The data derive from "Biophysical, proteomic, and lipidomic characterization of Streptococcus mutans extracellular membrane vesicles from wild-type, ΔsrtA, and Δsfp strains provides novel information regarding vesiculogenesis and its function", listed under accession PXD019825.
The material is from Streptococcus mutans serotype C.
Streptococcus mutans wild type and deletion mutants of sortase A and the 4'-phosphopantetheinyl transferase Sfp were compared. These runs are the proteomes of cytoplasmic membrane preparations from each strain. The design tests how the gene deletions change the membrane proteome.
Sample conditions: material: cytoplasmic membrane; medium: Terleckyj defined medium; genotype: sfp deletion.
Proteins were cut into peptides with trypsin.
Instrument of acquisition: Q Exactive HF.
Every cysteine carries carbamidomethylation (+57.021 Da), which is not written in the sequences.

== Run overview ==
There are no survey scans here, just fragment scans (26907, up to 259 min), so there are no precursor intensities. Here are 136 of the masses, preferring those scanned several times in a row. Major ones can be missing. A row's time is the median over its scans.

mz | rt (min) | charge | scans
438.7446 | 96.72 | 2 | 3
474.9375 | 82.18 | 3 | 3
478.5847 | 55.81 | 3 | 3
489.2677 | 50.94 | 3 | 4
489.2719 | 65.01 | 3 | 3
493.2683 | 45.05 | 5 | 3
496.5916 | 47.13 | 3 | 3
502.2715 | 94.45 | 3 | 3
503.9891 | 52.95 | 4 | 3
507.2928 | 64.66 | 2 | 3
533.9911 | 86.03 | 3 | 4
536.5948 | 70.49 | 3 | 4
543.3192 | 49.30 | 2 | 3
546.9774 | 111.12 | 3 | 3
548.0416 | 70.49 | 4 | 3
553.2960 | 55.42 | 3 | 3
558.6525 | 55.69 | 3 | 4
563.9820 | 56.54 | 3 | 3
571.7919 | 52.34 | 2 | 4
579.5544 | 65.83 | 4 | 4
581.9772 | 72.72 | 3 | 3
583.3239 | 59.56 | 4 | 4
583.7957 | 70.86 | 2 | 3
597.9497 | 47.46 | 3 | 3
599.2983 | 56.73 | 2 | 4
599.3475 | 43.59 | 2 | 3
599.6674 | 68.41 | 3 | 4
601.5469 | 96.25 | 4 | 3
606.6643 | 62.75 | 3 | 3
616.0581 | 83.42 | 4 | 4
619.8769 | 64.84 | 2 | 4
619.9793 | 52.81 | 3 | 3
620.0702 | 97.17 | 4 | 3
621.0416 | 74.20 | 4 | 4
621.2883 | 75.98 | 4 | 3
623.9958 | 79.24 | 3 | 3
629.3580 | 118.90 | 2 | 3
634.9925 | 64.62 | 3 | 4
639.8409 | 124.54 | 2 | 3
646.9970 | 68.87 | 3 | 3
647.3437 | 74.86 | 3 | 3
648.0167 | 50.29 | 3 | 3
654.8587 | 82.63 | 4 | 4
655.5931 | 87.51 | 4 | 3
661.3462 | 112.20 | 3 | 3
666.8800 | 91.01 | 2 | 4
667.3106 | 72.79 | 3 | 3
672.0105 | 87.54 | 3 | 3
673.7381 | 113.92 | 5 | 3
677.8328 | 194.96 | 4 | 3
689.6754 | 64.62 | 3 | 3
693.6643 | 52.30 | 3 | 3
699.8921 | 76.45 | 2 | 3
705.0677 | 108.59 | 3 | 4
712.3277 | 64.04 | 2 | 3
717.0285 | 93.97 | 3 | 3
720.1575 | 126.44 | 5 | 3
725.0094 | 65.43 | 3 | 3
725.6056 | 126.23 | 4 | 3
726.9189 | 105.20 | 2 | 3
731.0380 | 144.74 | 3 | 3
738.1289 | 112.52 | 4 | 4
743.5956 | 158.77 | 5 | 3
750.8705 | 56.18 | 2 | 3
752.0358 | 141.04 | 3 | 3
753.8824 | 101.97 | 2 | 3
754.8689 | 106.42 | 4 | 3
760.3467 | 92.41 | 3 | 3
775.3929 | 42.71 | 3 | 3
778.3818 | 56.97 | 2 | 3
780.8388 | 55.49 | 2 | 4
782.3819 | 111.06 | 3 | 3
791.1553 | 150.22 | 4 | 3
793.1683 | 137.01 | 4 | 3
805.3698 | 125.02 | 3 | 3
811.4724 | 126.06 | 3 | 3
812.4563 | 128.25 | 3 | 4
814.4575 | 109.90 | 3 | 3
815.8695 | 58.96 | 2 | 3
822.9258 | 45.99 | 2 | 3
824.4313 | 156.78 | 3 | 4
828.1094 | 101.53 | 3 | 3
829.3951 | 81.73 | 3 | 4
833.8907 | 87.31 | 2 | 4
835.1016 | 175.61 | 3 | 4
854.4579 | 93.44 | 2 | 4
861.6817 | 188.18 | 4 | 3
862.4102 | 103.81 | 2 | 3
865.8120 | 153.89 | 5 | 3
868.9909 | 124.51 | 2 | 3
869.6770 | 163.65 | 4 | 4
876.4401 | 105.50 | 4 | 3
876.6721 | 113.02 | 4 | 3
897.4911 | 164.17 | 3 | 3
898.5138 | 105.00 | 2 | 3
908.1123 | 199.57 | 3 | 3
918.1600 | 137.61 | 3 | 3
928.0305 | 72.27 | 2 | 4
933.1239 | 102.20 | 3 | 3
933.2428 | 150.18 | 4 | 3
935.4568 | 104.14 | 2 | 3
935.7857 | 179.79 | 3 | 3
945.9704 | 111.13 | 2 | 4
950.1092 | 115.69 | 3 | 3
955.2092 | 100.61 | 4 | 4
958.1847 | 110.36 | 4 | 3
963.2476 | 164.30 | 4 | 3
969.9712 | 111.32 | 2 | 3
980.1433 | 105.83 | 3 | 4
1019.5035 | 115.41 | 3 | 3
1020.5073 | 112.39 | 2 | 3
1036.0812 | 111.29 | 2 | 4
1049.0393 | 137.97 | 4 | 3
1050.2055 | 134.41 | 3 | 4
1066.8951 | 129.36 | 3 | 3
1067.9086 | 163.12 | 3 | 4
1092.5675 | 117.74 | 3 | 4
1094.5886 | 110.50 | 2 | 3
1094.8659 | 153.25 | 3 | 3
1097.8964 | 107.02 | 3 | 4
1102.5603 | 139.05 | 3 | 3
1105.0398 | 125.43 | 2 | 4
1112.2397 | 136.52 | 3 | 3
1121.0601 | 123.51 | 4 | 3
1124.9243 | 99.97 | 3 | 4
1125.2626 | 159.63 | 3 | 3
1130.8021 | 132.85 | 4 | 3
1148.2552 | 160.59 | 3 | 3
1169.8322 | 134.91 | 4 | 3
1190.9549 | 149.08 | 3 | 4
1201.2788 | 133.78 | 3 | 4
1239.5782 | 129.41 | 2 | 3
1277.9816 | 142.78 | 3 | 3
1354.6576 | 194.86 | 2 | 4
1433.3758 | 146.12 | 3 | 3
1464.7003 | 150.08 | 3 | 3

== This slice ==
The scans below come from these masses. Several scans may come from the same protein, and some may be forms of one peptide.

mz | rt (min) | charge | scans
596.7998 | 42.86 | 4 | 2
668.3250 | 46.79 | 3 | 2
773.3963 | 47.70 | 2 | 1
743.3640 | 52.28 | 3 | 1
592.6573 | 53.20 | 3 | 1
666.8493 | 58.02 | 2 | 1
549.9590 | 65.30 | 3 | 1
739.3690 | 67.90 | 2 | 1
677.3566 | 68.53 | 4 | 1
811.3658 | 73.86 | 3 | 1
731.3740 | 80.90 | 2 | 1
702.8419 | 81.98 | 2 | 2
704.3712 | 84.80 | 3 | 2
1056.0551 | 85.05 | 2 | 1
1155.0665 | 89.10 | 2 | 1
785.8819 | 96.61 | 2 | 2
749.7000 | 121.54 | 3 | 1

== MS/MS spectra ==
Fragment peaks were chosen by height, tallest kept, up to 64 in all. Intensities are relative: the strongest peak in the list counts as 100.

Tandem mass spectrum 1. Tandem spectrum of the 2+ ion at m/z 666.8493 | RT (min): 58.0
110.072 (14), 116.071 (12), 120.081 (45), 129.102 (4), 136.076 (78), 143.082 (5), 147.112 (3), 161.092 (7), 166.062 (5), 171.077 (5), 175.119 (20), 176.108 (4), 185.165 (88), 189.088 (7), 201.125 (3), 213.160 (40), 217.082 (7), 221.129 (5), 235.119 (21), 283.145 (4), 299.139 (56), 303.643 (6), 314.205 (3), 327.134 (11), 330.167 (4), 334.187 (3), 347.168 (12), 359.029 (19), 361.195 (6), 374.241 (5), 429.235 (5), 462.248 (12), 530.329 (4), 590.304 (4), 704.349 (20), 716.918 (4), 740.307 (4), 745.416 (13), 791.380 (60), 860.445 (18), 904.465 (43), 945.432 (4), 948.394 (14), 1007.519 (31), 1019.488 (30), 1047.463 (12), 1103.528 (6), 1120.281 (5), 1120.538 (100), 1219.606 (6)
What each peak is:
175.119	y1
185.165	a2
189.088	internal TD-28
201.125	internal VT
213.160	b2
217.082	internal TD
314.205	b3
330.167	internal TDL
361.195	y2
429.235	b4
462.248	y3
590.304	y4
704.349	y5
791.380	y6
904.465	y7
1019.488	y8
1120.538	y9
1219.606	y10
Proposed peptide: LVTDLSNQTWR, almost certain, 99%
Protein: SRPBCC family protein (IGS65_007940, A0AAX1K1N2)

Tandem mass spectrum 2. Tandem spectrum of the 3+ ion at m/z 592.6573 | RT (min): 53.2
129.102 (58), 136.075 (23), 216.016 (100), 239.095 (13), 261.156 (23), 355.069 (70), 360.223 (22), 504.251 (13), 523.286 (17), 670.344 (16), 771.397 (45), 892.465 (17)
What each peak is:
129.102	y1-18
136.075	Y immonium
261.156	y2
360.223	y3
523.286	y4
670.344	y5
771.397	y6
892.465	b7
Proposed peptide: KYTKEEILTFYVNK, highly likely, 90%
Protein: Penicillin-binding protein PBP1A (pbp1a, A0AAX1K0V0)

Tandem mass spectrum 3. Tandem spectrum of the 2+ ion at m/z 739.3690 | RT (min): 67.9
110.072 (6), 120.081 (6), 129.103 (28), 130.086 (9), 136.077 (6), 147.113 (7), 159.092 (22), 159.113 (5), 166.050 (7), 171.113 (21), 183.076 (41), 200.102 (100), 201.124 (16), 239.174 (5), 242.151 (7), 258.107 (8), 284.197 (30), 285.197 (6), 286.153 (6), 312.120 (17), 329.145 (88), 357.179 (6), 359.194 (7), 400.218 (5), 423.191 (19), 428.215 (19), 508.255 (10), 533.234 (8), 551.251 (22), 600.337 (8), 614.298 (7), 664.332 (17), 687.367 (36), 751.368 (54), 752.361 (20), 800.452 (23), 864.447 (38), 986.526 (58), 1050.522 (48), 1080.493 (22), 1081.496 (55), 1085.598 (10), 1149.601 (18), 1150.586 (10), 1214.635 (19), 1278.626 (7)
What each peak is:
129.103	y1-18
130.086	y1-17
147.113	y1
159.092	W immonium
183.076	b2-17
200.102	b2
201.124	internal LS
242.151	internal LQ
258.107	internal QE
286.153	internal VW
312.120	b3-17
329.145	b3
357.179	internal QEV
359.194	y3-64
400.218	a4
423.191	y3
428.215	b4
533.234	y4-18
551.251	y4
600.337	y5-64
614.298	b5
664.332	y5
687.367	y6-64
751.368	y6
800.452	y7-64
864.447	y7
986.526	y8-64
1050.522	y8
1085.598	y9-64
1149.601	y9
1214.635	y10-64
1278.626	y10
Proposed peptide: AQEVWLSLQM(+15.99)EK, almost certain, 99%
Protein: Penicillin-binding protein PBP1A (pbp1a, A0AAX1K0V0)

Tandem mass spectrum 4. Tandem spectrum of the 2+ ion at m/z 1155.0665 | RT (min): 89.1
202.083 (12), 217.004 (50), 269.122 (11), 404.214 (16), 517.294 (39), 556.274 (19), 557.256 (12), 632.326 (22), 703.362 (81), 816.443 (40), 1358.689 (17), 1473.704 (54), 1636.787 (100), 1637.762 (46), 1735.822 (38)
What each peak is:
202.083	internal NS
269.122	b3-18
404.214	y4
517.294	y5
556.274	b6-18
557.256	b6-17
632.326	y6
703.362	y7
816.443	y8
1358.689	y13
1473.704	y14
1636.787	y15
1735.822	y16
Proposed peptide: ATNSSLVYDSNNNLIADLGAEK, highly likely, 90%
Protein: Penicillin-binding protein PBP1A (pbp1a, A0AAX1K0V0)

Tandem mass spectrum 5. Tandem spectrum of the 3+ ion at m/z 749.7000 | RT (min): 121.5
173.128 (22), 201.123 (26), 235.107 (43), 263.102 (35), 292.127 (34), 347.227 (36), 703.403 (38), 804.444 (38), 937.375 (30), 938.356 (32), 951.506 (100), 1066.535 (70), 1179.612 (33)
What each peak is:
173.128	internal TV-28
201.123	internal TV
235.107	a2
263.102	b2
292.127	internal YQ
347.227	y3
703.403	y6
804.444	y7
937.375	b8-18
938.356	b8-17
951.506	y8
1066.535	y9
1179.612	y10
Proposed peptide: FDYQDGQTILDFTENITVK, highly likely, 90%
Protein: SRPBCC family protein (IGS65_007940, A0AAX1K1N2)

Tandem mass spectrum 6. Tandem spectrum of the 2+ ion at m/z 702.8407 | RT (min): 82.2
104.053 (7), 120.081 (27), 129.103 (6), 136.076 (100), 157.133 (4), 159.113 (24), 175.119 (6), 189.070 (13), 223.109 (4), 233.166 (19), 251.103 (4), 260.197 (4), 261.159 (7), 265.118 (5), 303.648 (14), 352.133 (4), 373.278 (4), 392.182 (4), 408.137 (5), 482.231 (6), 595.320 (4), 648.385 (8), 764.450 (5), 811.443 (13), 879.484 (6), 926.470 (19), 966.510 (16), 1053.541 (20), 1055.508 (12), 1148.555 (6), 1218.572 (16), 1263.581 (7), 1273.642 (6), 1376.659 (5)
What each peak is:
104.053	M immonium
129.103	y1-18
136.076	Y immonium
189.070	b2
223.109	internal YS-28
251.103	internal YS
260.197	y2
352.133	b3
373.278	y3
392.182	internal IDY
764.450	y6
879.484	y7
966.510	y8
1053.541	y9
1273.642	y11
Proposed peptide: MGYSSDIDYILK, almost certain, 99%
Protein: Nucleoside triphosphate/diphosphate phosphatase (SMU_1781, Q8DSK1)
Likely interfering peptide: SVYEDYFVNIR (2+), giving y1 175.119, y5 648.385, y6 811.443, y7 926.470, y9 1218.572

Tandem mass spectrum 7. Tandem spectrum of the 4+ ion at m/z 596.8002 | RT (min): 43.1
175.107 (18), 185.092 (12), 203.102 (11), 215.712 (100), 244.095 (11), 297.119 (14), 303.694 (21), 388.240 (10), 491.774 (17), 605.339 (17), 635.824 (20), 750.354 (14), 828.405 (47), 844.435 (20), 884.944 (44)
What each peak is:
175.107	a2
185.092	b2-18
203.102	b2
388.240	y3
635.824	y11^2
750.354	y13^2
828.405	y15^2
884.944	y16^2
Proposed peptide: TTENAVIGVNDHTLVTESDGRR, highly likely, 90%
Protein: Nucleoside triphosphate/diphosphate phosphatase (SMU_1781, Q8DSK1)

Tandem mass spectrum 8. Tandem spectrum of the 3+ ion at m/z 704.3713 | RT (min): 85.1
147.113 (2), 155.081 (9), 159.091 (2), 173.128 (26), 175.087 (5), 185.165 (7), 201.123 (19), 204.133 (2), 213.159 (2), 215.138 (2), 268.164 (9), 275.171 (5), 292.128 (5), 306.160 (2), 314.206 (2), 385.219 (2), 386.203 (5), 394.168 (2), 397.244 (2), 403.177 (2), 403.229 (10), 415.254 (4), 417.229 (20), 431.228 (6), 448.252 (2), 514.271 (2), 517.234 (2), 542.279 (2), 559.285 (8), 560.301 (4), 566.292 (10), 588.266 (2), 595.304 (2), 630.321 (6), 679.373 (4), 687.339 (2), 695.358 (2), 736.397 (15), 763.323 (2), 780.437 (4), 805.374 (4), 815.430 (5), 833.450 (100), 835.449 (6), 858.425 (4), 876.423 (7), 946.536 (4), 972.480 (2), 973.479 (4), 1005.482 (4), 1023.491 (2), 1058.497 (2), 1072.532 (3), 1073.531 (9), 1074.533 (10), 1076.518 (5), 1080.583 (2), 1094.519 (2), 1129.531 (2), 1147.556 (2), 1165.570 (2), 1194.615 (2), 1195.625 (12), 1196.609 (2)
What each peak is:
147.113	y1
155.081	internal PG
173.128	a2
185.165	internal VL-28
201.123	b2
204.133	y2
213.159	internal VL
215.138	internal LT
268.164	internal IPG
275.171	y3
292.128	internal YQ
314.206	b3
385.219	y4-18
386.203	y4-17
397.244	b4-18
403.229	y4
415.254	b4
417.229	y8^2
431.228	internal PGLY
559.285	internal PGLYQ
560.301	b5-18
566.292	y5
630.321	internal PGLYQA
679.373	y6
833.450	y8
946.536	y9
1005.482	b10-18
1023.491	b10
1076.518	b11-18
1147.556	b12-18
1165.570	b12
Proposed peptide: TVLTYGTGTEAAIPGLYQAGK, almost certain, 99%
Protein: Penicillin-binding protein PBP1A (pbp1a, A0AAX1K0V0)

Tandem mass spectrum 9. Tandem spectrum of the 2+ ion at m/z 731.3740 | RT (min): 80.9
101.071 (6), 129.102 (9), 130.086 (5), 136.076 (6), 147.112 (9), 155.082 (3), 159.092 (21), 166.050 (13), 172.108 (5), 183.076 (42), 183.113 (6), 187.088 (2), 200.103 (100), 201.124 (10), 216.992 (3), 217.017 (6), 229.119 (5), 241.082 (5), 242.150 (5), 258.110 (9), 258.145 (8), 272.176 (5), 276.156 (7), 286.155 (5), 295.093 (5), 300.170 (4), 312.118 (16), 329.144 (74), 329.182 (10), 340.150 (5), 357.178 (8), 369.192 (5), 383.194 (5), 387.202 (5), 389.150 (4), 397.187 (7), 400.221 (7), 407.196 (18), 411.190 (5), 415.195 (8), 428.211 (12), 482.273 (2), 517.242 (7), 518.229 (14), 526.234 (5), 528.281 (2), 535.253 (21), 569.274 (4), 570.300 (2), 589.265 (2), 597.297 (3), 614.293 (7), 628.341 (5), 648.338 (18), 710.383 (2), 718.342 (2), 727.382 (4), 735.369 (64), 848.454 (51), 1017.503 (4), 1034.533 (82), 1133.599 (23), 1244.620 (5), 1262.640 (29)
Relative to scan 3, this peptide measures about 15.99 Da lighter. Recurring here: that scan's b2, b3, b4, b5 and y1. Moved by the same mass: scan 3's y3 to 407.196, y4 to 535.253, y5 to 648.338, y6 to 735.369, y7 to 848.454.
What each peak is:
101.071	Q immonium
129.102	y1-18
130.086	y1-17
147.112	y1
159.092	W immonium
172.108	a2
183.076	b2-17
183.113	internal LS-18
200.103	b2
201.124	internal LS
229.119	internal EV
242.150	internal LQ
258.110	internal QE
258.145	y2-18
272.176	internal WL-28
276.156	y2
286.155	internal VW
300.170	internal WL
312.118	b3-17
329.144	b3
329.182	internal SLQ
357.178	internal QEV
369.192	internal WLS-18
387.202	internal WLS
389.150	internal QME
397.187	internal EVW-18
400.221	a4
407.196	y3
411.190	b4-17
415.195	internal EVW
428.211	b4
517.242	y4-18
518.229	y4-17
528.281	internal EVWL
535.253	y4
614.293	b5
648.338	y5
718.342	y6-17
727.382	b6
735.369	y6
848.454	y7
1017.503	y8-17
1034.533	y8
1133.599	y9
1262.640	y10
Proposed peptide: AQEVWLSLQMEK, almost certain, 99%
Protein: Penicillin-binding protein PBP1A (pbp1a, A0AAX1K0V0)

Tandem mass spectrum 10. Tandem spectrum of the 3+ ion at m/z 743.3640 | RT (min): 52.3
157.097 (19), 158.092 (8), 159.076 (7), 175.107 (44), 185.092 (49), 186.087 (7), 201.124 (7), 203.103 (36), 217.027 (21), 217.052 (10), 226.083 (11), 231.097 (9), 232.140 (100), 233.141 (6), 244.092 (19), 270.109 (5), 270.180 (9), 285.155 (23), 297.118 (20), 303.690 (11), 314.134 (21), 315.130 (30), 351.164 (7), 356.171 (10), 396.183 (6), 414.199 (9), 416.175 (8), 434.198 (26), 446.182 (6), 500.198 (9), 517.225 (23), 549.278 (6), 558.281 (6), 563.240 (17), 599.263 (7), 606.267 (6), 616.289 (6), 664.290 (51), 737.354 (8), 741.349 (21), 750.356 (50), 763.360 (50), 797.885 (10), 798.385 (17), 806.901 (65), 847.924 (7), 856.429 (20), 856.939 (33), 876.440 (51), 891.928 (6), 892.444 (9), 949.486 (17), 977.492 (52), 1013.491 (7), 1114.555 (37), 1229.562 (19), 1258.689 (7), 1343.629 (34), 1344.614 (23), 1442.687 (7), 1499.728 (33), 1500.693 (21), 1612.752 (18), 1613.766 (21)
Compared with scan 7, the neutral mass is about 156.10 Da lighter. The peaks in common include that scan's b2. Moved by the same mass, divided by the ion's charge: that scan's y3 to 232.140 (y2 here), y15^2 to 750.356 (y14^2 here), y16^2 to 806.901 (y15^2 here).
What each peak is:
157.097	internal GV
158.092	y1-17
175.107	a2
185.092	b2-18
186.087	internal NA
201.124	internal VT
203.103	b2
226.083	internal EN-18
231.097	internal TE
232.140	y2
244.092	internal EN
270.180	internal VIG
285.155	internal NAV
297.118	internal ENA-18
314.134	b3-18
315.130	internal ENA
414.199	internal ENAV
416.175	internal TENA
434.198	y4
446.182	b4
500.198	b5-17
517.225	b5
563.240	y5
599.263	b6-17
616.289	b6
664.290	y6
737.354	precursor-18^3
741.349	y14-18^2
750.356	y14^2
763.360	y7
797.885	y15-18^2
798.385	y15-17^2
806.901	y15^2
847.924	y16-17^2
856.429	y16^2
876.440	y8
977.492	y9
1013.491	y19^2
1114.555	b11
1229.562	y11
1343.629	y12
1442.687	y13
1499.728	y14
Proposed peptide: TTENAVIGVNDHTLVTESDGR, almost certain, 99%
Protein: Nucleoside triphosphate/diphosphate phosphatase (SMU_1781, Q8DSK1)

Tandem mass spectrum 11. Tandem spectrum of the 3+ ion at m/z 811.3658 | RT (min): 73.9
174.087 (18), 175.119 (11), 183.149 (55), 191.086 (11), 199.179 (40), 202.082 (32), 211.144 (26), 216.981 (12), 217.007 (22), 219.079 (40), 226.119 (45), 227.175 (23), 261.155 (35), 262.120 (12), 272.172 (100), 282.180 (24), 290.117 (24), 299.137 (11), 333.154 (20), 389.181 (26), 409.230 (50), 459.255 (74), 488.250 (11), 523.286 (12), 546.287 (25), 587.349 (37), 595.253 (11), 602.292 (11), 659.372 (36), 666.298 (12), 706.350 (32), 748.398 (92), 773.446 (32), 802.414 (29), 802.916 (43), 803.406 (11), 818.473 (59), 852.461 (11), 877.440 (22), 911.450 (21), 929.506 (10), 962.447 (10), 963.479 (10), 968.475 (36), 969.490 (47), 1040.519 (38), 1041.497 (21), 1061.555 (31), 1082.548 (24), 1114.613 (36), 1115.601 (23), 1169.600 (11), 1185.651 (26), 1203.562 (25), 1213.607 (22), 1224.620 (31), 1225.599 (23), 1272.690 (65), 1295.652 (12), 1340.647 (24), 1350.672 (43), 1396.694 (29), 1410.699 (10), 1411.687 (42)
What each peak is:
191.086	a2
219.079	b2
226.119	b3-64
261.155	y2
262.120	a3
290.117	b3
523.286	y4
595.253	b6
602.292	y9^2
666.298	b7
748.398	y6
877.440	y7
1203.562	y9
Proposed peptide: M(+15.99)AAAYAAFSNGGTYYEPQYVNK, highly likely, 90%
Protein: Penicillin-binding protein PBP1A (pbp1a, A0AAX1K0V0)

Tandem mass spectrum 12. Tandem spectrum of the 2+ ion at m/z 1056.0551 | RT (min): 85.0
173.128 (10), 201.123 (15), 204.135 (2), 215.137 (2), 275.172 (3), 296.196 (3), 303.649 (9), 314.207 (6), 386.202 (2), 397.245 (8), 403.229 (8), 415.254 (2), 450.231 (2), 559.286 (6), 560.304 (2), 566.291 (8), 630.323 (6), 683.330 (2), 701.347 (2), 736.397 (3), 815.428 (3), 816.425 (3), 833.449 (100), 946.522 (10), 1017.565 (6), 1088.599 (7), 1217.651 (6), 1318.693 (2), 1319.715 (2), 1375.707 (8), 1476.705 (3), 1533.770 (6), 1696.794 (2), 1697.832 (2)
Same neutral mass as scan 8, at another charge and at about the same time. The peaks in common include that scan's b3, b4, y2, y3, y4, y5, y8 and y9.
What each peak is:
173.128	a2
201.123	b2
204.135	y2
215.137	internal LT
275.172	y3
296.196	b3-18
314.207	b3
386.202	y4-17
397.245	b4-18
403.229	y4
415.254	b4
559.286	internal PGLYQ
560.304	b5-18
566.291	y5
630.323	internal PGLYQA
816.425	y8-17
833.449	y8
946.522	y9
1017.565	y10
1088.599	y11
1217.651	y12
1318.693	y13
1375.707	b14
1533.770	y16
Proposed peptide: TVLTYGTGTEAAIPGLYQAGK, almost certain, 99%
Protein: Penicillin-binding protein PBP1A (pbp1a, A0AAX1K0V0)

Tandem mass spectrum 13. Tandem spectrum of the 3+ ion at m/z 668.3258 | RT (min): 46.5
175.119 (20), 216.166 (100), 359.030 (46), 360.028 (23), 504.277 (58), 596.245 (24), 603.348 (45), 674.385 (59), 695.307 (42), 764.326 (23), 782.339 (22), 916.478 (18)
What each peak is:
175.119	y1
504.277	y4
596.245	b5
603.348	y5
674.385	y6
695.307	b6
764.326	b7-18
782.339	b7
916.478	y8
Proposed peptide: HQDTNVSFGTNQAVLTDR, highly likely, 90%
Protein: Penicillin-binding protein PBP1A (pbp1a, A0AAX1K0V0)

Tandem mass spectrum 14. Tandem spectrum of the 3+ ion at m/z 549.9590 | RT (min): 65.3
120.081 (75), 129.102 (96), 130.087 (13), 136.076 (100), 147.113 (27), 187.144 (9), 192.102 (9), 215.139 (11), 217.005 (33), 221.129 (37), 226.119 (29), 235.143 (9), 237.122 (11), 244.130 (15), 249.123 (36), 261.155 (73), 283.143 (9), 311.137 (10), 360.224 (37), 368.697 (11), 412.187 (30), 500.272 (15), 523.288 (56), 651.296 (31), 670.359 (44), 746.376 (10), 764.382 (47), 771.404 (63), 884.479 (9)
Compared with scan 2, the neutral mass is about 128.09 Da lighter. Shared peaks include scan 2's y2, y3, y4, y5 and y6. Shifted by that mass: that scan's b7 to 764.382 (b6 here).
What each peak is:
120.081	F immonium
129.102	y1-18
130.087	y1-17
136.076	Y immonium
147.113	y1
187.144	internal LT-28
215.139	internal LT
221.129	internal TF-28
237.122	a2
244.130	y2-17
249.123	internal TF
261.155	y2
283.143	internal FY-28
311.137	internal FY
360.224	y3
412.187	internal TFY
500.272	internal KEEI
523.288	y4
651.296	b5
670.359	y5
746.376	b6-18
764.382	b6
771.404	y6
884.479	y7
Proposed peptide: YTKEEILTFYVNK, almost certain, 99%
Protein: Penicillin-binding protein PBP1A (pbp1a, A0AAX1K0V0)

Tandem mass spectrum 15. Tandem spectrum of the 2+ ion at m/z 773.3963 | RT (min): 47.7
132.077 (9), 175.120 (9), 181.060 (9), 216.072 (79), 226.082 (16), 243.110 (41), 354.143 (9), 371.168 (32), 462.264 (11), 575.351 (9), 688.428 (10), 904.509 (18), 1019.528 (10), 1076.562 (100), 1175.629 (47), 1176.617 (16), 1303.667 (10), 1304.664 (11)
What each peak is:
175.120	y1
1076.562	y9
1304.664	y11
Proposed peptide: QIPMEATCQALKR, about even, 50% or none of these, about even, 50%
Protein: Transposon integrase Tn916 ORF3-like (tnr5, Q8DUB0), if the peptide is right

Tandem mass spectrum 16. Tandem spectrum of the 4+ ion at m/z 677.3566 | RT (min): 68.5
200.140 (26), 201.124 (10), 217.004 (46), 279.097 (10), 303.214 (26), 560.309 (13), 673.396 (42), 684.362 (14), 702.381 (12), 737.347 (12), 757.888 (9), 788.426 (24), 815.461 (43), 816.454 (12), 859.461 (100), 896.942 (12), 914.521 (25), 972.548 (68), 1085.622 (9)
What each peak is:
200.140	internal KA
201.124	internal SL
279.097	internal YD
303.214	y2
560.309	y5
673.396	y6
684.362	b7-18
702.381	b7
757.888	y14^2
788.426	y7
815.461	b8
859.461	y8
896.942	y16^2
914.521	b9
972.548	y9
1085.622	y10
Proposed peptide: LKATNSSLVYDSNNNLIADLGAEKR, highly likely, 90%
Protein: Penicillin-binding protein PBP1A (pbp1a, A0AAX1K0V0)

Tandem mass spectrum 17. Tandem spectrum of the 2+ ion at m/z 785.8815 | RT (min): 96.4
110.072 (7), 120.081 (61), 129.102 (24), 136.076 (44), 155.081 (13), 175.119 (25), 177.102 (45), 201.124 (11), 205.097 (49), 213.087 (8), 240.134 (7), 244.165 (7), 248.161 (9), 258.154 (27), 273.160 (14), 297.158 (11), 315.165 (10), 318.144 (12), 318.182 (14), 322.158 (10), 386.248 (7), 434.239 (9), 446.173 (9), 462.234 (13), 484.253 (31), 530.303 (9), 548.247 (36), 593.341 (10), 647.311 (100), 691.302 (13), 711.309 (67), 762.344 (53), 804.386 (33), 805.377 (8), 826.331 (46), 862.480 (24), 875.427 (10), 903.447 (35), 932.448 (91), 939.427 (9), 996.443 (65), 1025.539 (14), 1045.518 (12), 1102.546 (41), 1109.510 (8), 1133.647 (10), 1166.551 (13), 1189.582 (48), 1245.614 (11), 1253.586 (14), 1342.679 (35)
What each peak is:
120.081	F immonium
136.076	Y immonium
175.119	y1
177.102	a2
201.124	internal LS
205.097	b2
258.154	y2-64
315.165	internal SGLG
318.182	b3
322.158	y2
434.239	a5
462.234	b5
484.253	y4-64
548.247	y4
647.311	y5-64
711.309	y5
762.344	y6-64
826.331	y6
875.427	y7-64
932.448	y8-64
939.427	y7
996.443	y8
1102.546	b11-18
1166.551	y10
1189.582	y11-64
1253.586	y11
Proposed peptide: GFLSGLGIDYPEM(+15.99)R, almost certain, 99%
Protein: a variant or close relative of Penicillin-binding protein PBP1A (pbp1a, A0AAX1K0V0)

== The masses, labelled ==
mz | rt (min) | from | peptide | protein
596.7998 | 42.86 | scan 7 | TTENAVIGVNDHTLVTESDGRR | SMU_1781
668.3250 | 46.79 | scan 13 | HQDTNVSFGTNQAVLTDR | pbp1a
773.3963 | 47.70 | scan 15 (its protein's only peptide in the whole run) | QIPMEATCQALKR (uncertain) | tnr5, if the peptide is right (rests on one peptide)
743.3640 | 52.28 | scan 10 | TTENAVIGVNDHTLVTESDGR | SMU_1781
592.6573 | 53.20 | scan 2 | KYTKEEILTFYVNK | pbp1a
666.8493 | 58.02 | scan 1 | LVTDLSNQTWR | SRPBCC family protein (A0AAX1K1N2)
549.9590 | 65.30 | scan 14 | YTKEEILTFYVNK | pbp1a
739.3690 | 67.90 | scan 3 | AQEVWLSLQM(+15.99)EK | pbp1a
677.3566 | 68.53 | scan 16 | LKATNSSLVYDSNNNLIADLGAEKR | pbp1a
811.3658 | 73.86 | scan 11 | M(+15.99)AAAYAAFSNGGTYYEPQYVNK | pbp1a
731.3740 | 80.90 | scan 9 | AQEVWLSLQMEK | pbp1a
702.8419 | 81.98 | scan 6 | MGYSSDIDYILK | SMU_1781
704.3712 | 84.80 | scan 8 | TVLTYGTGTEAAIPGLYQAGK | pbp1a
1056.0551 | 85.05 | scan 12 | TVLTYGTGTEAAIPGLYQAGK | pbp1a
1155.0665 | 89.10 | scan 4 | ATNSSLVYDSNNNLIADLGAEK | pbp1a
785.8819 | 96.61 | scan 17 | GFLSGLGIDYPEM(+15.99)R | a variant or close relative of pbp1a
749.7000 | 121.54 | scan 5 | FDYQDGQTILDFTENITVK | SRPBCC family protein (A0AAX1K1N2)

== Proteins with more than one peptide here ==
- Scans 1 and 5: 2 peptides of SRPBCC family protein (IGS65_007940, A0AAX1K1N2). These scans cover residues 20-30 and 84-102 of its 138 residues.
- Scans 2, 3, 4, 8, 9, 11, 12, 13, 14, 16 and 17: 9 peptides of Penicillin-binding protein PBP1A (pbp1a, A0AAX1K0V0) or of its close relatives.
- Scans 6, 7 and 10: 3 peptides of Nucleoside triphosphate/diphosphate phosphatase (SMU_1781, Q8DSK1). These scans cover residues 33-54 and 131-142 of its 177 residues.